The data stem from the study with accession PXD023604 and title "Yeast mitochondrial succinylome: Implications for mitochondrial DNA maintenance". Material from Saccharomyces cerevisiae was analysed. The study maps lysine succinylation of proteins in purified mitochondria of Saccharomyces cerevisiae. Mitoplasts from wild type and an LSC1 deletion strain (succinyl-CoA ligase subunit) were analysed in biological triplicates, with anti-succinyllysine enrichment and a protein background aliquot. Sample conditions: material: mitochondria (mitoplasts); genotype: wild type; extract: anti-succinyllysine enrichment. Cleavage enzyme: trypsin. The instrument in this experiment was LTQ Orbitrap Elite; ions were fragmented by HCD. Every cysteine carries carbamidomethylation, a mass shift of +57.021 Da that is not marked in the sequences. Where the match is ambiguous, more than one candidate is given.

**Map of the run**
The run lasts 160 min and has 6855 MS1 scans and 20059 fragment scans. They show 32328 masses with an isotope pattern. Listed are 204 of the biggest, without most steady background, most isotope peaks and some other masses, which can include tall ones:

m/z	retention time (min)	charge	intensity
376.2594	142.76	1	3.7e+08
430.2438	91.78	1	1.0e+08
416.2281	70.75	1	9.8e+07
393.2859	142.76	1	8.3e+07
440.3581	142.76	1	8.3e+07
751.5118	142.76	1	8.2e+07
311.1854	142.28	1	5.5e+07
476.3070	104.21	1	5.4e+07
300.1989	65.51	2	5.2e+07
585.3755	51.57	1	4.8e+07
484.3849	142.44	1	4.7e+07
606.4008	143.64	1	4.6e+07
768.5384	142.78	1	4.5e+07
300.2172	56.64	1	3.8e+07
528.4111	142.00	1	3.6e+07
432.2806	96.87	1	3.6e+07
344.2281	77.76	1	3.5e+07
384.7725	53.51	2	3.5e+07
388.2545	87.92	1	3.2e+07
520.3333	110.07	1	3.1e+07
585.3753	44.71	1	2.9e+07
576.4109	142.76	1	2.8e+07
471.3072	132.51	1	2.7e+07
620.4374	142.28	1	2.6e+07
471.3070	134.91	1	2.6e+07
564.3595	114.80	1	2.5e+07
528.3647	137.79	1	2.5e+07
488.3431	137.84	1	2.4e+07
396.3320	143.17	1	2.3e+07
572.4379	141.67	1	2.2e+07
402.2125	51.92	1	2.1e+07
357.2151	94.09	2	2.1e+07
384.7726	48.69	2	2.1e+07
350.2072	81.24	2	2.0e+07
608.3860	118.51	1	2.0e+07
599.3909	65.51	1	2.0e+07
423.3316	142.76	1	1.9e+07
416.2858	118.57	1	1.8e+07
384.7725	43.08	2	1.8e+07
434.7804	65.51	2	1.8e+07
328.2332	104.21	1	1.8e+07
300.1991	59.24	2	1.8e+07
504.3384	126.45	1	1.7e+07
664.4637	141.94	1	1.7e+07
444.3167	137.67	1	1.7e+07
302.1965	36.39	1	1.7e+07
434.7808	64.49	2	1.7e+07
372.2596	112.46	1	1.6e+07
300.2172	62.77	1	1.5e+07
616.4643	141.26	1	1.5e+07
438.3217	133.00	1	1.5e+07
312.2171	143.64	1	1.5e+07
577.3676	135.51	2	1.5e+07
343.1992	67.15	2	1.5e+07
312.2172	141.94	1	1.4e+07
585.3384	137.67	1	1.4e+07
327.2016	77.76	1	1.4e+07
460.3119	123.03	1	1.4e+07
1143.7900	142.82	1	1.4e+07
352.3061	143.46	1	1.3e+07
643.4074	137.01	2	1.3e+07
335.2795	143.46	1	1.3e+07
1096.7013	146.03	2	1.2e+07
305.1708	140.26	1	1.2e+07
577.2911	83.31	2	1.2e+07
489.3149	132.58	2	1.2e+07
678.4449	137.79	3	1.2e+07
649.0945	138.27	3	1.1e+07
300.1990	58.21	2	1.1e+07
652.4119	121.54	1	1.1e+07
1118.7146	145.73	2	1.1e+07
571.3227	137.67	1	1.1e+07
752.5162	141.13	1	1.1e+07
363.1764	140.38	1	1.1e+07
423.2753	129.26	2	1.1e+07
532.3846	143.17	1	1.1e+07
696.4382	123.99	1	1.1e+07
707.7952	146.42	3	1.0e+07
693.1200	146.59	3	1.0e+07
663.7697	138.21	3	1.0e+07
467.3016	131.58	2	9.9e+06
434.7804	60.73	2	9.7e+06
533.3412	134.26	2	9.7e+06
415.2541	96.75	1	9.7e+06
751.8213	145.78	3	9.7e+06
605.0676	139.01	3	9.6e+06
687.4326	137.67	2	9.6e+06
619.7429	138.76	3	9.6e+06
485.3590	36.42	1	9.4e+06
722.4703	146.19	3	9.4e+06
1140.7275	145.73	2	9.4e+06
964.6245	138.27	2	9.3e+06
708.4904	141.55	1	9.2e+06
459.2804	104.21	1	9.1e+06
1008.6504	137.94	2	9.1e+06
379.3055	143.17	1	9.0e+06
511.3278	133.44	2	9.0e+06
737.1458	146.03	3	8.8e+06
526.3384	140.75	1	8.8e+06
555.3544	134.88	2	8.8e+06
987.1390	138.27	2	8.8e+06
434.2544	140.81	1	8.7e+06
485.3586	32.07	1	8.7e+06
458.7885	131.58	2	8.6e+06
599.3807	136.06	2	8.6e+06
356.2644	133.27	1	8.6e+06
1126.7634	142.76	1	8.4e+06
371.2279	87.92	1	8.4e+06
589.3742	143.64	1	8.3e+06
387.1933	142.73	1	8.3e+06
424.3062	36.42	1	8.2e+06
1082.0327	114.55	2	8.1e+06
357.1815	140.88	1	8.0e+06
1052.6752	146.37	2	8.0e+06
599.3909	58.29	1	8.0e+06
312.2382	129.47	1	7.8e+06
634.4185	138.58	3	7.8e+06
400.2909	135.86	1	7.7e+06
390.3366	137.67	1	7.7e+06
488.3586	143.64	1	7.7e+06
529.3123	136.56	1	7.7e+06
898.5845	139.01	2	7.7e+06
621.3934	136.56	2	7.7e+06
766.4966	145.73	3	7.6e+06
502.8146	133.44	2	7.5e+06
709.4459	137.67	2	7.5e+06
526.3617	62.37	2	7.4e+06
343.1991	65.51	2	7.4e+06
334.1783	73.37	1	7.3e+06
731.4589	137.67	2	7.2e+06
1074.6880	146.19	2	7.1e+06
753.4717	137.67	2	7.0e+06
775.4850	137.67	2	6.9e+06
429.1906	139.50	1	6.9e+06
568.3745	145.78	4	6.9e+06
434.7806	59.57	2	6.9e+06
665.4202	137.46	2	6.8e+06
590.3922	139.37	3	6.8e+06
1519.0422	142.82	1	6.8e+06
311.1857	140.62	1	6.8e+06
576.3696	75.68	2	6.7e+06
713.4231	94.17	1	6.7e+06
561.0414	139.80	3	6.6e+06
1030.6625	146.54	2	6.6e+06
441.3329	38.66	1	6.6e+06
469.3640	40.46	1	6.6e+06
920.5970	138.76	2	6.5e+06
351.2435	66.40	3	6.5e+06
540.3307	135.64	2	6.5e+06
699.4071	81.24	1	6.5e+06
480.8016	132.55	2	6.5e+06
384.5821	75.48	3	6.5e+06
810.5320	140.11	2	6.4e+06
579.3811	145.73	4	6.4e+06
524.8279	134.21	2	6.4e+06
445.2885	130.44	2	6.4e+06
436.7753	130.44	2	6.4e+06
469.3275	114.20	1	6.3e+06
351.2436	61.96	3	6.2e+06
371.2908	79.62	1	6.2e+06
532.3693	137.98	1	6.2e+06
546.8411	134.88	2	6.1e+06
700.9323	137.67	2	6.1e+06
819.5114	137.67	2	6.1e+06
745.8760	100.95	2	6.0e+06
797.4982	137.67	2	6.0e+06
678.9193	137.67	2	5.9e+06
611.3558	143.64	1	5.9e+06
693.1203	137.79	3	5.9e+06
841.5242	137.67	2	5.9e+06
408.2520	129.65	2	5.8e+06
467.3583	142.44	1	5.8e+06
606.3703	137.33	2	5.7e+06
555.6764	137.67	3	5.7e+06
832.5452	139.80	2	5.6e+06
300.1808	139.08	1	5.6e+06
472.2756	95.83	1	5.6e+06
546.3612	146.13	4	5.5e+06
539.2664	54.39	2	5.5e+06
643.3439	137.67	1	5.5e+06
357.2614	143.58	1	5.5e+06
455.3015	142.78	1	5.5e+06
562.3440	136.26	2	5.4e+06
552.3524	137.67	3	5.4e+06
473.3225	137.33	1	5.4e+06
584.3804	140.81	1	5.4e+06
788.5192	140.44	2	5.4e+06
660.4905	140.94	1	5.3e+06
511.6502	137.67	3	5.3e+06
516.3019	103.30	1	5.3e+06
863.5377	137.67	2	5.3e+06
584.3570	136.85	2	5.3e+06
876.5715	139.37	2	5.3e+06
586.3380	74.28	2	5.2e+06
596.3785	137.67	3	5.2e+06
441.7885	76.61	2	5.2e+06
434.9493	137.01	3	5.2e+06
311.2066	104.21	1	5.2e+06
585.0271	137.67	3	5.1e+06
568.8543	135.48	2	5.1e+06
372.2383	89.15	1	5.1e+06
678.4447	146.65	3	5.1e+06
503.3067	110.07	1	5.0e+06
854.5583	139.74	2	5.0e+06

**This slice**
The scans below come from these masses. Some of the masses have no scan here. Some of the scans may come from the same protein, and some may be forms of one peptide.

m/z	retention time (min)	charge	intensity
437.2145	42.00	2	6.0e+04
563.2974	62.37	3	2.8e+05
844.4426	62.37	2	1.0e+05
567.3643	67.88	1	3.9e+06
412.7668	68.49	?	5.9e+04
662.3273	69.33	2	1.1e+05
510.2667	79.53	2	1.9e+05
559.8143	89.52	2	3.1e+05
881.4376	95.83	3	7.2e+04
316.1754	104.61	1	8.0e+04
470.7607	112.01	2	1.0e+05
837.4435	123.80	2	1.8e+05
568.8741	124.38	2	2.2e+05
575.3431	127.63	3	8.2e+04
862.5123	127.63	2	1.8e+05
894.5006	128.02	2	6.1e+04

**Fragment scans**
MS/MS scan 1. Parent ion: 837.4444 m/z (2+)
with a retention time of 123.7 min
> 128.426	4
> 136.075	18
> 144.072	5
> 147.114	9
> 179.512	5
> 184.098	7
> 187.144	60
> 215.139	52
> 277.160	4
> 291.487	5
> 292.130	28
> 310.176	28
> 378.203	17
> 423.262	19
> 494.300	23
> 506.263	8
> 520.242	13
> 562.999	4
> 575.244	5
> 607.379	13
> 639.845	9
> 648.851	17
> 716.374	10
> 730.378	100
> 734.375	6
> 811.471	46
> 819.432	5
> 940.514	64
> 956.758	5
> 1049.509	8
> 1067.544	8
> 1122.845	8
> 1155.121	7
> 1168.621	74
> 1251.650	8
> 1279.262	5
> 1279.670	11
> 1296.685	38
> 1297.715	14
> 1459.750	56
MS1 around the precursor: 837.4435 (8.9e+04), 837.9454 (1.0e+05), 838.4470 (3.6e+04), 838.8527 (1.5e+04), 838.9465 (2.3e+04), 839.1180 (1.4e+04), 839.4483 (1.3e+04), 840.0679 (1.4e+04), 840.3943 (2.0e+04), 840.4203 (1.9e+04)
Call: TIYQK(succ)EGFLALYK, probability 99%
From: Succinate/fumarate mitochondrial transporter (SFC1, P33303)
Interpreted peaks:
730.38,y11^2
1168.62,y9
940.51,y8
187.14,a2
1459.75,y11
215.14,b2
811.47,y7
1296.69,y10
310.18,y2
292.13,YQ internal
494.30,y4
423.26,y3
136.08,imm. Y
378.20,b3
648.85,y10^2
520.24,YQK(succ) internal
607.38,y5
1279.67,y10-NH3
716.37,b5-H2O
639.85,y10-H2O^2
147.11,y1
506.26,b4
1049.51,b8-H2O
734.38,b5

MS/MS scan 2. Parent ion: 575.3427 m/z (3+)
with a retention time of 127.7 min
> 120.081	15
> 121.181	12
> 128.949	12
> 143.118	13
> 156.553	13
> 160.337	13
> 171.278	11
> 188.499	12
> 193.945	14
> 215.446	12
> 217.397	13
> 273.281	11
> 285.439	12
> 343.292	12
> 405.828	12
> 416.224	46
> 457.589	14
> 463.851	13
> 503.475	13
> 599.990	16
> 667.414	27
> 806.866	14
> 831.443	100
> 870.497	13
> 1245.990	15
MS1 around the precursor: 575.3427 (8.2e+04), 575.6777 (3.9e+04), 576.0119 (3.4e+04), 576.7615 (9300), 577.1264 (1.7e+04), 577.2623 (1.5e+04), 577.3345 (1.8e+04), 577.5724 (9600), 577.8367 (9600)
Call: GLGAVVIGIIPK(succ)M(ox)AIR, probability 60% / other, probability 40%
From: Succinate/fumarate mitochondrial transporter (SFC1, P33303), if the peptide is right
Interpreted peaks:
831.44,y6
416.22,y6^2
667.41,b8
143.12,a2

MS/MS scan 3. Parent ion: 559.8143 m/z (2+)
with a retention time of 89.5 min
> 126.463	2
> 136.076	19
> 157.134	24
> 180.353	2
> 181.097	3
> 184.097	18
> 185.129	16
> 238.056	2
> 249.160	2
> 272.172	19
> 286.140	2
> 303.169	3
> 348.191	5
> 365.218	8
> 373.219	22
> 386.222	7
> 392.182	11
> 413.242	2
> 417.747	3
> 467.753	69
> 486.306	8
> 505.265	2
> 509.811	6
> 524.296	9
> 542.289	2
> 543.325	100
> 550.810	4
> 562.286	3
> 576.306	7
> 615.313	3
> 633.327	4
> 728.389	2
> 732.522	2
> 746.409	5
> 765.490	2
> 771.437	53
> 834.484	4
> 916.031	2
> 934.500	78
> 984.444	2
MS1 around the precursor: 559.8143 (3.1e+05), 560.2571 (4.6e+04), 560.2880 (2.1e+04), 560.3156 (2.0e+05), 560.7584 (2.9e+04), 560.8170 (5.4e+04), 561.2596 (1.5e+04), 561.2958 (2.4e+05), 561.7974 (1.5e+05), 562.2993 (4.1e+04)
Call: ALYK(succ)GITPR, probability 99%
From: Succinate/fumarate mitochondrial transporter (SFC1, P33303)
Interpreted peaks:
543.33,y5
934.50,y7
467.75,y7^2
771.44,y6
157.13,a2
373.22,y3
272.17,y2
136.08,imm. Y
185.13,b2
392.18,YK(succ) internal
524.30,y8^2
486.31,y4
386.22,y6^2
576.31,b4
746.41,b6
348.19,b3
550.81,parent-H2O^2
633.33,b5
615.31,b5-H2O
562.29,LYK(succ)G internal
505.27,LYK(succ) internal
286.14,K(succ)G internal

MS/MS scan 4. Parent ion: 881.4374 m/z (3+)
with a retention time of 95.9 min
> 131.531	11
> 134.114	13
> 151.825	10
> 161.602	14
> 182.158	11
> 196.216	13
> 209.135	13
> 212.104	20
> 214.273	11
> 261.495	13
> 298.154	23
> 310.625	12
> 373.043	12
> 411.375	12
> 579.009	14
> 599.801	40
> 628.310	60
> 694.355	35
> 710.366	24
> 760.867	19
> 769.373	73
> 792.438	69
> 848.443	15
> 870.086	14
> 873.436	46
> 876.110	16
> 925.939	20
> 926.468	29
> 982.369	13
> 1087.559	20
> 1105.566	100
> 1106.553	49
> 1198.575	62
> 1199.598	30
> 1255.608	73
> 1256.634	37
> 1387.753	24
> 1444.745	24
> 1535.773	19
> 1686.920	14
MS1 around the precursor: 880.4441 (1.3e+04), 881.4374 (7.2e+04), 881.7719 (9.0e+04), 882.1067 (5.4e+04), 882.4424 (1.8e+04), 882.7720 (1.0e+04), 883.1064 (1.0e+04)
Call: LQAQHLTPSEPNAGPK(succ)YNNAIHAA, probability 40% / other, probability 60%
From: Succinate/fumarate mitochondrial transporter (SFC1, P33303), if the peptide is right
Interpreted peaks:
1105.57,b10
769.37,y14^2
1255.61,y11
792.44,b7
1198.58,y10
628.31,y11^2
873.44,y8
599.80,y10^2
694.36,b13^2
710.37,y7
1444.75,b14
298.15,y3
1087.56,b10-H2O
925.94,y17^2
212.10,PN internal
760.87,y14-NH3^2

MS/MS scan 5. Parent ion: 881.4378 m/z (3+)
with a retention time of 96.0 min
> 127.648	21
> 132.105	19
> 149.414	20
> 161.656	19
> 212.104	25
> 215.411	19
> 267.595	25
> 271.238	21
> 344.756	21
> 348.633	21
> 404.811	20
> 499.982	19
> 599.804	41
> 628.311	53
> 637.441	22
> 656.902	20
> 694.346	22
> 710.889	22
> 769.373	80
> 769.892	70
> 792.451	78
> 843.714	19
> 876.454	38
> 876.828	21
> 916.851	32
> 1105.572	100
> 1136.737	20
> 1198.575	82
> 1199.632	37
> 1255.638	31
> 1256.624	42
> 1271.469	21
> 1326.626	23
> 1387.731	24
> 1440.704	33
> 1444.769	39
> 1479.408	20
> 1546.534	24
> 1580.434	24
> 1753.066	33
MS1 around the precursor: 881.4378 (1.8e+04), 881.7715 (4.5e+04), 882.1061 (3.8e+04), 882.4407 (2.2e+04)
Call: LQAQHLTPSEPNAGPK(succ)YNNAIHAA, probability 40% / other, probability 60%
From: Succinate/fumarate mitochondrial transporter (SFC1, P33303), if the peptide is right
Interpreted peaks:
1105.57,b10
1198.58,y10
769.37,y14^2
792.45,b7
628.31,y11^2
1256.62,y23-NH3^2
599.80,y10^2
876.45,b16-H2O^2
1440.70,y13
1255.64,y11
212.10,PN internal
1387.73,b13
1326.63,y12
694.35,b13^2

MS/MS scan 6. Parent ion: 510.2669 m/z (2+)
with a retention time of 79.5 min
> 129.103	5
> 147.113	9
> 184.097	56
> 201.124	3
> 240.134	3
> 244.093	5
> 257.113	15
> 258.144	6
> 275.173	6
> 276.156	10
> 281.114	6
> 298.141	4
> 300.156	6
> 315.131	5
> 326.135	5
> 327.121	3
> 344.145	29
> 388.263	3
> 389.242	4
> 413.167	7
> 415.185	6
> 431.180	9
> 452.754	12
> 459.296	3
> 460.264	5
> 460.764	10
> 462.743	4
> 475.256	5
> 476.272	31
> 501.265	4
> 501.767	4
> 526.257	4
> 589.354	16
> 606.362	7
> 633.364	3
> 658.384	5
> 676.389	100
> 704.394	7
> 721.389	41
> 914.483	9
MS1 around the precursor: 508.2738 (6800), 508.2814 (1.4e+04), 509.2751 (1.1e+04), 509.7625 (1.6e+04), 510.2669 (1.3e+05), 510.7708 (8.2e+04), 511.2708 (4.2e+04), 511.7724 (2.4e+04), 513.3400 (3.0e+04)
Call: DK(succ)SISLEK, probability 99%
From: Succinate/fumarate mitochondrial transporter (SFC1, P33303)
Interpreted peaks:
676.39,y6
476.27,y4
344.15,b2
589.35,y5
452.75,y7^2
276.16,y2
431.18,b3
147.11,y1
413.17,b3-H2O
258.14,y2-H2O
326.14,b2-H2O
129.10,y1-H2O
658.38,y6-H2O
389.24,y3
526.26,b4-H2O
501.77,parent-H2O^2 M+1
501.27,parent-H2O^2
327.12,b2-NH3
201.12,SI internal

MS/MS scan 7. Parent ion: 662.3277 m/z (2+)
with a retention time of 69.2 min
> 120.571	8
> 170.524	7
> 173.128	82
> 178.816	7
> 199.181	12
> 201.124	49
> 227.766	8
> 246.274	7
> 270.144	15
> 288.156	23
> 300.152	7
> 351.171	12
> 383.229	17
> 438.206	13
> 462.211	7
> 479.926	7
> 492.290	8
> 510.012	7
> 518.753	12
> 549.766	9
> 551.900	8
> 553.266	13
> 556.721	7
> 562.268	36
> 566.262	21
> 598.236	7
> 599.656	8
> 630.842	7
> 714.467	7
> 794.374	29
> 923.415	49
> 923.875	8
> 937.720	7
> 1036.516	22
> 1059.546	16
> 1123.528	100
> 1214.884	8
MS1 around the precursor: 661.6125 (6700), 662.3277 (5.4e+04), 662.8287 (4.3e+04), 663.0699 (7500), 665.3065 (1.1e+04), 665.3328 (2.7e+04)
Call: SISLEK(succ)QSGM(ox)K, probability 99%
From: Succinate/fumarate mitochondrial transporter (SFC1, P33303)
Interpreted peaks:
1123.53,y9
173.13,a2
201.12,b2
923.42,y7
562.27,y9^2
794.37,y6
288.16,b3
566.26,y5
383.23,b4-H2O
270.14,b3-H2O
438.21,y4
553.27,y9-H2O^2
518.75,y8^2
351.17,y3
462.21,y7^2

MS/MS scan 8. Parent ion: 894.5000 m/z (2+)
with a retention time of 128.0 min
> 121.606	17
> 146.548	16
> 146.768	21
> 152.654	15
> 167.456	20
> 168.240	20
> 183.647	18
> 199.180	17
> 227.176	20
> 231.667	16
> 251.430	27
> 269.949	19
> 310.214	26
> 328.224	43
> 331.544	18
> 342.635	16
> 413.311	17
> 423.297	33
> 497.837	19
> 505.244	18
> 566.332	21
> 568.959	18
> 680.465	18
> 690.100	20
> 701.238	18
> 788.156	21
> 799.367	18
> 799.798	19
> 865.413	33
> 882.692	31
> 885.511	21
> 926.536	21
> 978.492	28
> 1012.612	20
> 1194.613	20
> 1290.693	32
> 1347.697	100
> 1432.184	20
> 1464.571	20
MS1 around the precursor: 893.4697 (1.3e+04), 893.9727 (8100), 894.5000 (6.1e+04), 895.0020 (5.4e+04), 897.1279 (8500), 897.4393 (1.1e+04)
Call: IITIGAQLLK(succ)EEGFR, probability 90%
From: Succinate/fumarate mitochondrial transporter (SFC1, P33303)
Interpreted peaks:
1347.70,y11
328.22,b3
865.41,y6
423.30,b4-H2O
978.49,y7
310.21,b3-H2O
227.18,b2
199.18,a2

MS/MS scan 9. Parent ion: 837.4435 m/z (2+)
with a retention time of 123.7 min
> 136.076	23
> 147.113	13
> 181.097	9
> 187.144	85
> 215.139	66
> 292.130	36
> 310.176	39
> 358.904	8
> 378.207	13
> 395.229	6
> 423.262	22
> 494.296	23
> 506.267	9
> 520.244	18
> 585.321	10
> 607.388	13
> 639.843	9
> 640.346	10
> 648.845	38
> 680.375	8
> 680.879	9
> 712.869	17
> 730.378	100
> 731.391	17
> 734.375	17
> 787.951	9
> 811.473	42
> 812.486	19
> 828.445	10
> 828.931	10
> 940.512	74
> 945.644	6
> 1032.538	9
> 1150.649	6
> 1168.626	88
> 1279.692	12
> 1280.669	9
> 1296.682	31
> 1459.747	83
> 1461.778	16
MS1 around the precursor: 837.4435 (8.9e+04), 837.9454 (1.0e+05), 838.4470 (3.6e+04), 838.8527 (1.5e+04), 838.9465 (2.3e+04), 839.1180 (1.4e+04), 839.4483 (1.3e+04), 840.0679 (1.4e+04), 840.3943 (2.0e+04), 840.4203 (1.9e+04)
Same precursor as scan 1 and at about the same time. Shared peaks include that scan's y5, y7, y8, y9, y10, y10^2, y11 and y11^2.
Call: TIYQK(succ)EGFLALYK, probability 99%
From: Succinate/fumarate mitochondrial transporter (SFC1, P33303)
Interpreted peaks:
730.38,y11^2
1168.63,y9
187.14,a2
1459.75,y11
940.51,y8
215.14,b2
811.47,y7
310.18,y2
648.85,y10^2
292.13,YQ internal
1296.68,y10
136.08,imm. Y
494.30,y4
423.26,y3
520.24,YQK(succ) internal
734.38,b5
607.39,y5
378.21,b3
147.11,y1
828.45,parent-H2O^2
640.35,y10-H2O^2 M+1
828.93,parent-NH3^2
506.27,b4
639.84,y10-H2O^2

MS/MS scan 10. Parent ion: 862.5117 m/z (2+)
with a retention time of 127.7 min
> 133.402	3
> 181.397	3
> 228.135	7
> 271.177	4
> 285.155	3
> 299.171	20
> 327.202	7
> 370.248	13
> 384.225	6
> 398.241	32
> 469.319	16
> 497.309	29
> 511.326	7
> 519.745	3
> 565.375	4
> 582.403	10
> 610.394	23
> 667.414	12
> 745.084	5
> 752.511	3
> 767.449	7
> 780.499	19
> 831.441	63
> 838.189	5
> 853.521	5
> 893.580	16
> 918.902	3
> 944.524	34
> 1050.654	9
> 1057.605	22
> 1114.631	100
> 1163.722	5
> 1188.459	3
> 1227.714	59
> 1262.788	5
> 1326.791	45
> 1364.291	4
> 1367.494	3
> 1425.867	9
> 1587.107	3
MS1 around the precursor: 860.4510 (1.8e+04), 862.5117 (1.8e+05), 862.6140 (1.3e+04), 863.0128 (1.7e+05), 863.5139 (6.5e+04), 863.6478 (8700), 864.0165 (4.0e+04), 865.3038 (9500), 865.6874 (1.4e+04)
Call: GLGAVVIGIIPK(succ)M(ox)AIR, probability 99%
From: Succinate/fumarate mitochondrial transporter (SFC1, P33303)
Interpreted peaks:
1114.63,y9
831.44,y6
1227.71,y10
1326.79,y11
944.52,y7
398.24,b5
497.31,b6
610.39,b7
1057.61,y8
299.17,b4
780.50,b9
893.58,b10
370.25,a5
667.41,b8
582.40,a7
327.20,GAVV internal
228.14,b3
1262.79,y11-CH4SO
1163.72,y10-CH4SO
271.18,y2-NH3

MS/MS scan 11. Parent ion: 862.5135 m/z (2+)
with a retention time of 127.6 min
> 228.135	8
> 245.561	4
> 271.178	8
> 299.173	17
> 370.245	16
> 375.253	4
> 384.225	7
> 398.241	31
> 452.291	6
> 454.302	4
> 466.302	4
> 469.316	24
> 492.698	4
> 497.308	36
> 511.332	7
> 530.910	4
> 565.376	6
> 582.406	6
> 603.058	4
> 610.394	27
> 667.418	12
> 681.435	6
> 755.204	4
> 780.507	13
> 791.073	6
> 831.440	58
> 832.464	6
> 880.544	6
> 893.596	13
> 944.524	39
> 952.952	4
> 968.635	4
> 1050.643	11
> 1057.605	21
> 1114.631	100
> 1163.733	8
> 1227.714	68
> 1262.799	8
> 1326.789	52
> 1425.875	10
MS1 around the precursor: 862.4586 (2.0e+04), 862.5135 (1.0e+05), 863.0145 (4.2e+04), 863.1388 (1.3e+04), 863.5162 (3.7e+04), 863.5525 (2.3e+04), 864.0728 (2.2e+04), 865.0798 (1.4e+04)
The same precursor as scan 10 and at about the same time. Recurring here: scan 10's b9, b10, y6, y7, y8, y9, y10 and y11.
Call: GLGAVVIGIIPK(succ)M(ox)AIR, probability 99%
From: Succinate/fumarate mitochondrial transporter (SFC1, P33303)
Interpreted peaks:
1114.63,y9
1227.71,y10
831.44,y6
1326.79,y11
944.52,y7
497.31,b6
398.24,b5
610.39,b7
469.32,a6
1057.61,y8
299.17,b4
370.25,a5
780.51,b9
893.60,b10
667.42,b8
1425.88,y12
271.18,y2-NH3
228.14,b3

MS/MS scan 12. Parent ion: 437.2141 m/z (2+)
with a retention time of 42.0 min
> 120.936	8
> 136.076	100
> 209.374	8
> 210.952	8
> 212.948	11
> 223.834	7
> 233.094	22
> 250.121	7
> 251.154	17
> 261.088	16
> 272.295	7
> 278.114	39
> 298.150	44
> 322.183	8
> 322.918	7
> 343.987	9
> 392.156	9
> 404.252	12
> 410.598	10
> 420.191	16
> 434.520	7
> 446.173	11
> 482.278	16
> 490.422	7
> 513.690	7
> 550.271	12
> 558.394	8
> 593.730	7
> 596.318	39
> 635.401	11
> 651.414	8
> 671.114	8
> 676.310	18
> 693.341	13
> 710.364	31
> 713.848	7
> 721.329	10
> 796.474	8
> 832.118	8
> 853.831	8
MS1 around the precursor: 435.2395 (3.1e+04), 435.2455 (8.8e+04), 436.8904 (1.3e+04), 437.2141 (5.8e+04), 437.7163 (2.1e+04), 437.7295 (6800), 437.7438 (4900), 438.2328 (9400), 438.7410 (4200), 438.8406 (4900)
Call: YNNAIHAA, probability 95%
From: Succinate/fumarate mitochondrial transporter (SFC1, P33303)
Interpreted peaks:
136.08,imm. Y
298.15,y3
596.32,y6
278.11,b2
710.36,y7
261.09,b2-NH3
482.28,y5
693.34,y7-NH3
446.17,b4-NH3
392.16,b3
250.12,a2

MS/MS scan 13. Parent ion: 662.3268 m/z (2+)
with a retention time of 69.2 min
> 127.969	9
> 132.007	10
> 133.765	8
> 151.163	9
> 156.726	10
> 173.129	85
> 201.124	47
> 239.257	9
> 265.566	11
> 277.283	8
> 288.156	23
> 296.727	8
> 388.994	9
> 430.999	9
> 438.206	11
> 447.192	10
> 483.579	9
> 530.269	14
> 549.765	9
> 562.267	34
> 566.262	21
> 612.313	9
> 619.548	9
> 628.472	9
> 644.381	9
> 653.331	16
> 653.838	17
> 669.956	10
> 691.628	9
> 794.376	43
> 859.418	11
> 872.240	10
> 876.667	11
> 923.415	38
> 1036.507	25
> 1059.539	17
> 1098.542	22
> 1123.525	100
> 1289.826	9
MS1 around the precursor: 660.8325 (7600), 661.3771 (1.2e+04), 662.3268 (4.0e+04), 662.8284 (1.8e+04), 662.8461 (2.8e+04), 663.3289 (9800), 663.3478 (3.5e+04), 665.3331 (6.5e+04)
Same precursor as scan 7 and at about the same time. The peaks in common include that scan's b2, b3, y4, y5, y6, y7, y9 and y9^2.
Call: SISLEK(succ)QSGM(ox)K, probability 99%
From: Succinate/fumarate mitochondrial transporter (SFC1, P33303)
Interpreted peaks:
1123.53,y9
173.13,a2
201.12,b2
794.38,y6
923.42,y7
562.27,y9^2
1036.51,y8
288.16,b3
566.26,y5
1059.54,y9-CH4SO
653.33,parent-H2O^2
530.27,y9-CH4SO^2
438.21,y4
859.42,y7-CH4SO

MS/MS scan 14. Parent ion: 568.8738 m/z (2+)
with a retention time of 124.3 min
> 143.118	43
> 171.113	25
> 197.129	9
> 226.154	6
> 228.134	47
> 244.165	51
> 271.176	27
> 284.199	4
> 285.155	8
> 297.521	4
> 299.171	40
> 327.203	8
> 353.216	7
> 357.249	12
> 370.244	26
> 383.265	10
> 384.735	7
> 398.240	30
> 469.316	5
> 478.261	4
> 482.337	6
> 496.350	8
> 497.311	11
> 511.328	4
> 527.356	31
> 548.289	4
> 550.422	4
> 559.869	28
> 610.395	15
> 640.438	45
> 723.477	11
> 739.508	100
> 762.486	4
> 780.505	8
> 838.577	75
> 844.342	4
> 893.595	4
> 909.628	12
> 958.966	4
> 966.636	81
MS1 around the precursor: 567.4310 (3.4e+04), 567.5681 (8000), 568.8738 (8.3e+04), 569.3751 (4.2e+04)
Relative to scan 10, this peptide measures about 587.28 Da lighter. Shared peaks include that scan's b3, b4, b5, b6, b7 and b9. Moved by the same mass: that scan's y6 to 244.17 (y2 here), y7 to 357.25 (y3 here), y9 to 527.36 (y5 here), y10 to 640.44 (y6 here), y11 to 739.51 (y7 here).
Call: GLGAVVIGIIPK, probability 99%
From: Succinate/fumarate mitochondrial transporter (SFC1, P33303)
Interpreted peaks:
739.51,y7
966.64,y10
838.58,y8
244.17,y2
228.13,b3
640.44,y6
143.12,a2
299.17,b4
527.36,y5
398.24,b5
559.87,parent-H2O^2
271.18,a4
370.24,a5
171.11,b2
610.40,b7
357.25,y3
497.31,b6
383.27,AVVI internal
780.51,b9
327.20,GAVV internal
226.15,y2-H2O
469.32,a6
284.20,IGI internal
762.49,b9-H2O

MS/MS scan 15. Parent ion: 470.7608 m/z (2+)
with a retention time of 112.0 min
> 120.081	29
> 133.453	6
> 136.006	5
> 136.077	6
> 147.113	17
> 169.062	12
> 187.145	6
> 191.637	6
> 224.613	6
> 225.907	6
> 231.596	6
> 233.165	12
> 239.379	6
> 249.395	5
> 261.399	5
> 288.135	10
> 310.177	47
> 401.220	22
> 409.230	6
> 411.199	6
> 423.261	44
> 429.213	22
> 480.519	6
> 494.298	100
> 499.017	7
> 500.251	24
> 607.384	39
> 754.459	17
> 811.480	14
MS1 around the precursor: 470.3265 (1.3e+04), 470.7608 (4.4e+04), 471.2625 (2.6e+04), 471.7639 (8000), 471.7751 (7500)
Against scan 9, the neutral mass is about 733.37 Da lighter. The peaks in common include that scan's y1, y2, y3, y4, y5 and y7.
Call: EGFLALYK, probability 99%
From: Succinate/fumarate mitochondrial transporter (SFC1, P33303)
Interpreted peaks:
494.30,y4
310.18,y2
423.26,y3
607.38,y5
120.08,imm. F
500.25,b5-H2O
429.21,b4-H2O
754.46,y6
147.11,y1
811.48,y7
169.06,b2-H2O
136.08,imm. Y

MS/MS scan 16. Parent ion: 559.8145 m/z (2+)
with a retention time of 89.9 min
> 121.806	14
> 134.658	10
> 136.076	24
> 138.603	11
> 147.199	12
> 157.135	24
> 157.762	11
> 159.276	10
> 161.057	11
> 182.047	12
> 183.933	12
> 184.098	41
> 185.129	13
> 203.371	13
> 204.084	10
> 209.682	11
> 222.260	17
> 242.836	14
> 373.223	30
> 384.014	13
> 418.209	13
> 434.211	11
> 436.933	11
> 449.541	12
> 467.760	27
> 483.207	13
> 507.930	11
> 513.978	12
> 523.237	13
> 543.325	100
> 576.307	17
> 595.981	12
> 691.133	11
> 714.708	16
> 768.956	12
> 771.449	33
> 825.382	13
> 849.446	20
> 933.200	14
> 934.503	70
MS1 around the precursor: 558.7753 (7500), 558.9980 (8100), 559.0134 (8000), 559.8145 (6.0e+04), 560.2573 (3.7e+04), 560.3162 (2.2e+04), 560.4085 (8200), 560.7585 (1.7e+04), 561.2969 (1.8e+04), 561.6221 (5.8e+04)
The same precursor as scan 3 and at about the same time. Shared peaks include scan 3's b2, b4, y3, y5, y6, y7 and y7^2.
Call: ALYK(succ)GITPR, probability 98%
From: Succinate/fumarate mitochondrial transporter (SFC1, P33303)
Interpreted peaks:
543.33,y5
934.50,y7
771.45,y6
373.22,y3
467.76,y7^2
157.14,a2
136.08,imm. Y
576.31,b4
185.13,b2

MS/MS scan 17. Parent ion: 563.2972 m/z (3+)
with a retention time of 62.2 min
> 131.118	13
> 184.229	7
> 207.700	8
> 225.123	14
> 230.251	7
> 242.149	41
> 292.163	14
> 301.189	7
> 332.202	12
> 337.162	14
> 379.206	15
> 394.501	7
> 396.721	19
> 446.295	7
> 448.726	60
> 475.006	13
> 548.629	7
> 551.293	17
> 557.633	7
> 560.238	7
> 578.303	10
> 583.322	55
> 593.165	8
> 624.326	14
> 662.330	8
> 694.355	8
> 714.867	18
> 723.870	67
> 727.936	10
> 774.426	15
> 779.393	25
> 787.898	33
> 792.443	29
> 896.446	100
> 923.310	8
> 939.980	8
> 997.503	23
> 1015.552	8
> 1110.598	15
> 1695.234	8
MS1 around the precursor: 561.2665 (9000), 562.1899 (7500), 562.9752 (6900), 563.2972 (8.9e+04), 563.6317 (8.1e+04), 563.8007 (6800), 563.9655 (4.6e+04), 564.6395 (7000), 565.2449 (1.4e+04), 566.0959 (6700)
Call: LQAQHLTPSEPNAGPK, probability 99%
From: Succinate/fumarate mitochondrial transporter (SFC1, P33303)
Interpreted peaks:
896.45,y9
723.87,y14^2
448.73,y9^2
583.32,y6
242.15,b2
787.90,y15^2
792.44,b7
779.39,y15-NH3^2
997.50,y10
396.72,b7^2
714.87,y14-H2O^2
379.21,QHL internal
774.43,b7-H2O
624.33,y12^2
225.12,b2-NH3
337.16,AQH internal
292.16,y6^2
578.30,b5
694.36,b13^2
301.19,y3

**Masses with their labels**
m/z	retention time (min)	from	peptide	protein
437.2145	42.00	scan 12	YNNAIHAA	SFC1
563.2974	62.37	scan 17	LQAQHLTPSEPNAGPK	SFC1
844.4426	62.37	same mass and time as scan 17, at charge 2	LQAQHLTPSEPNAGPK	SFC1
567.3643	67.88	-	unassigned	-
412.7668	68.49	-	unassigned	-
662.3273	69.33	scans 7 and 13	SISLEK(succ)QSGM(ox)K	SFC1
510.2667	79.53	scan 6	DK(succ)SISLEK	SFC1
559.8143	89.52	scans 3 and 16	ALYK(succ)GITPR	SFC1
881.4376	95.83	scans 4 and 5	LQAQHLTPSEPNAGPK(succ)YNNAIHAA (only a guess)	SFC1, if the peptide is right
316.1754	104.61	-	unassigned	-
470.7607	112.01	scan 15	EGFLALYK	SFC1
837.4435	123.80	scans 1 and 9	TIYQK(succ)EGFLALYK	SFC1
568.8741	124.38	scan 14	GLGAVVIGIIPK	SFC1
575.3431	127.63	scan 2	GLGAVVIGIIPK(succ)M(ox)AIR (uncertain)	SFC1, if the peptide is right
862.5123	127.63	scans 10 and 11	GLGAVVIGIIPK(succ)M(ox)AIR	SFC1
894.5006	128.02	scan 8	IITIGAQLLK(succ)EEGFR	SFC1

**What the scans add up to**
- Scans 1, 3, 6, 7, 8, 9, 10, 11, 12, 13, 14, 15, 16 and 17: 10 peptides of Succinate/fumarate mitochondrial transporter (SFC1, P33303). These scans cover residues 61-89, 139-162, 245-257 and 259-282 of its 322 residues. Scans 2, 4 and 5 may belong here too.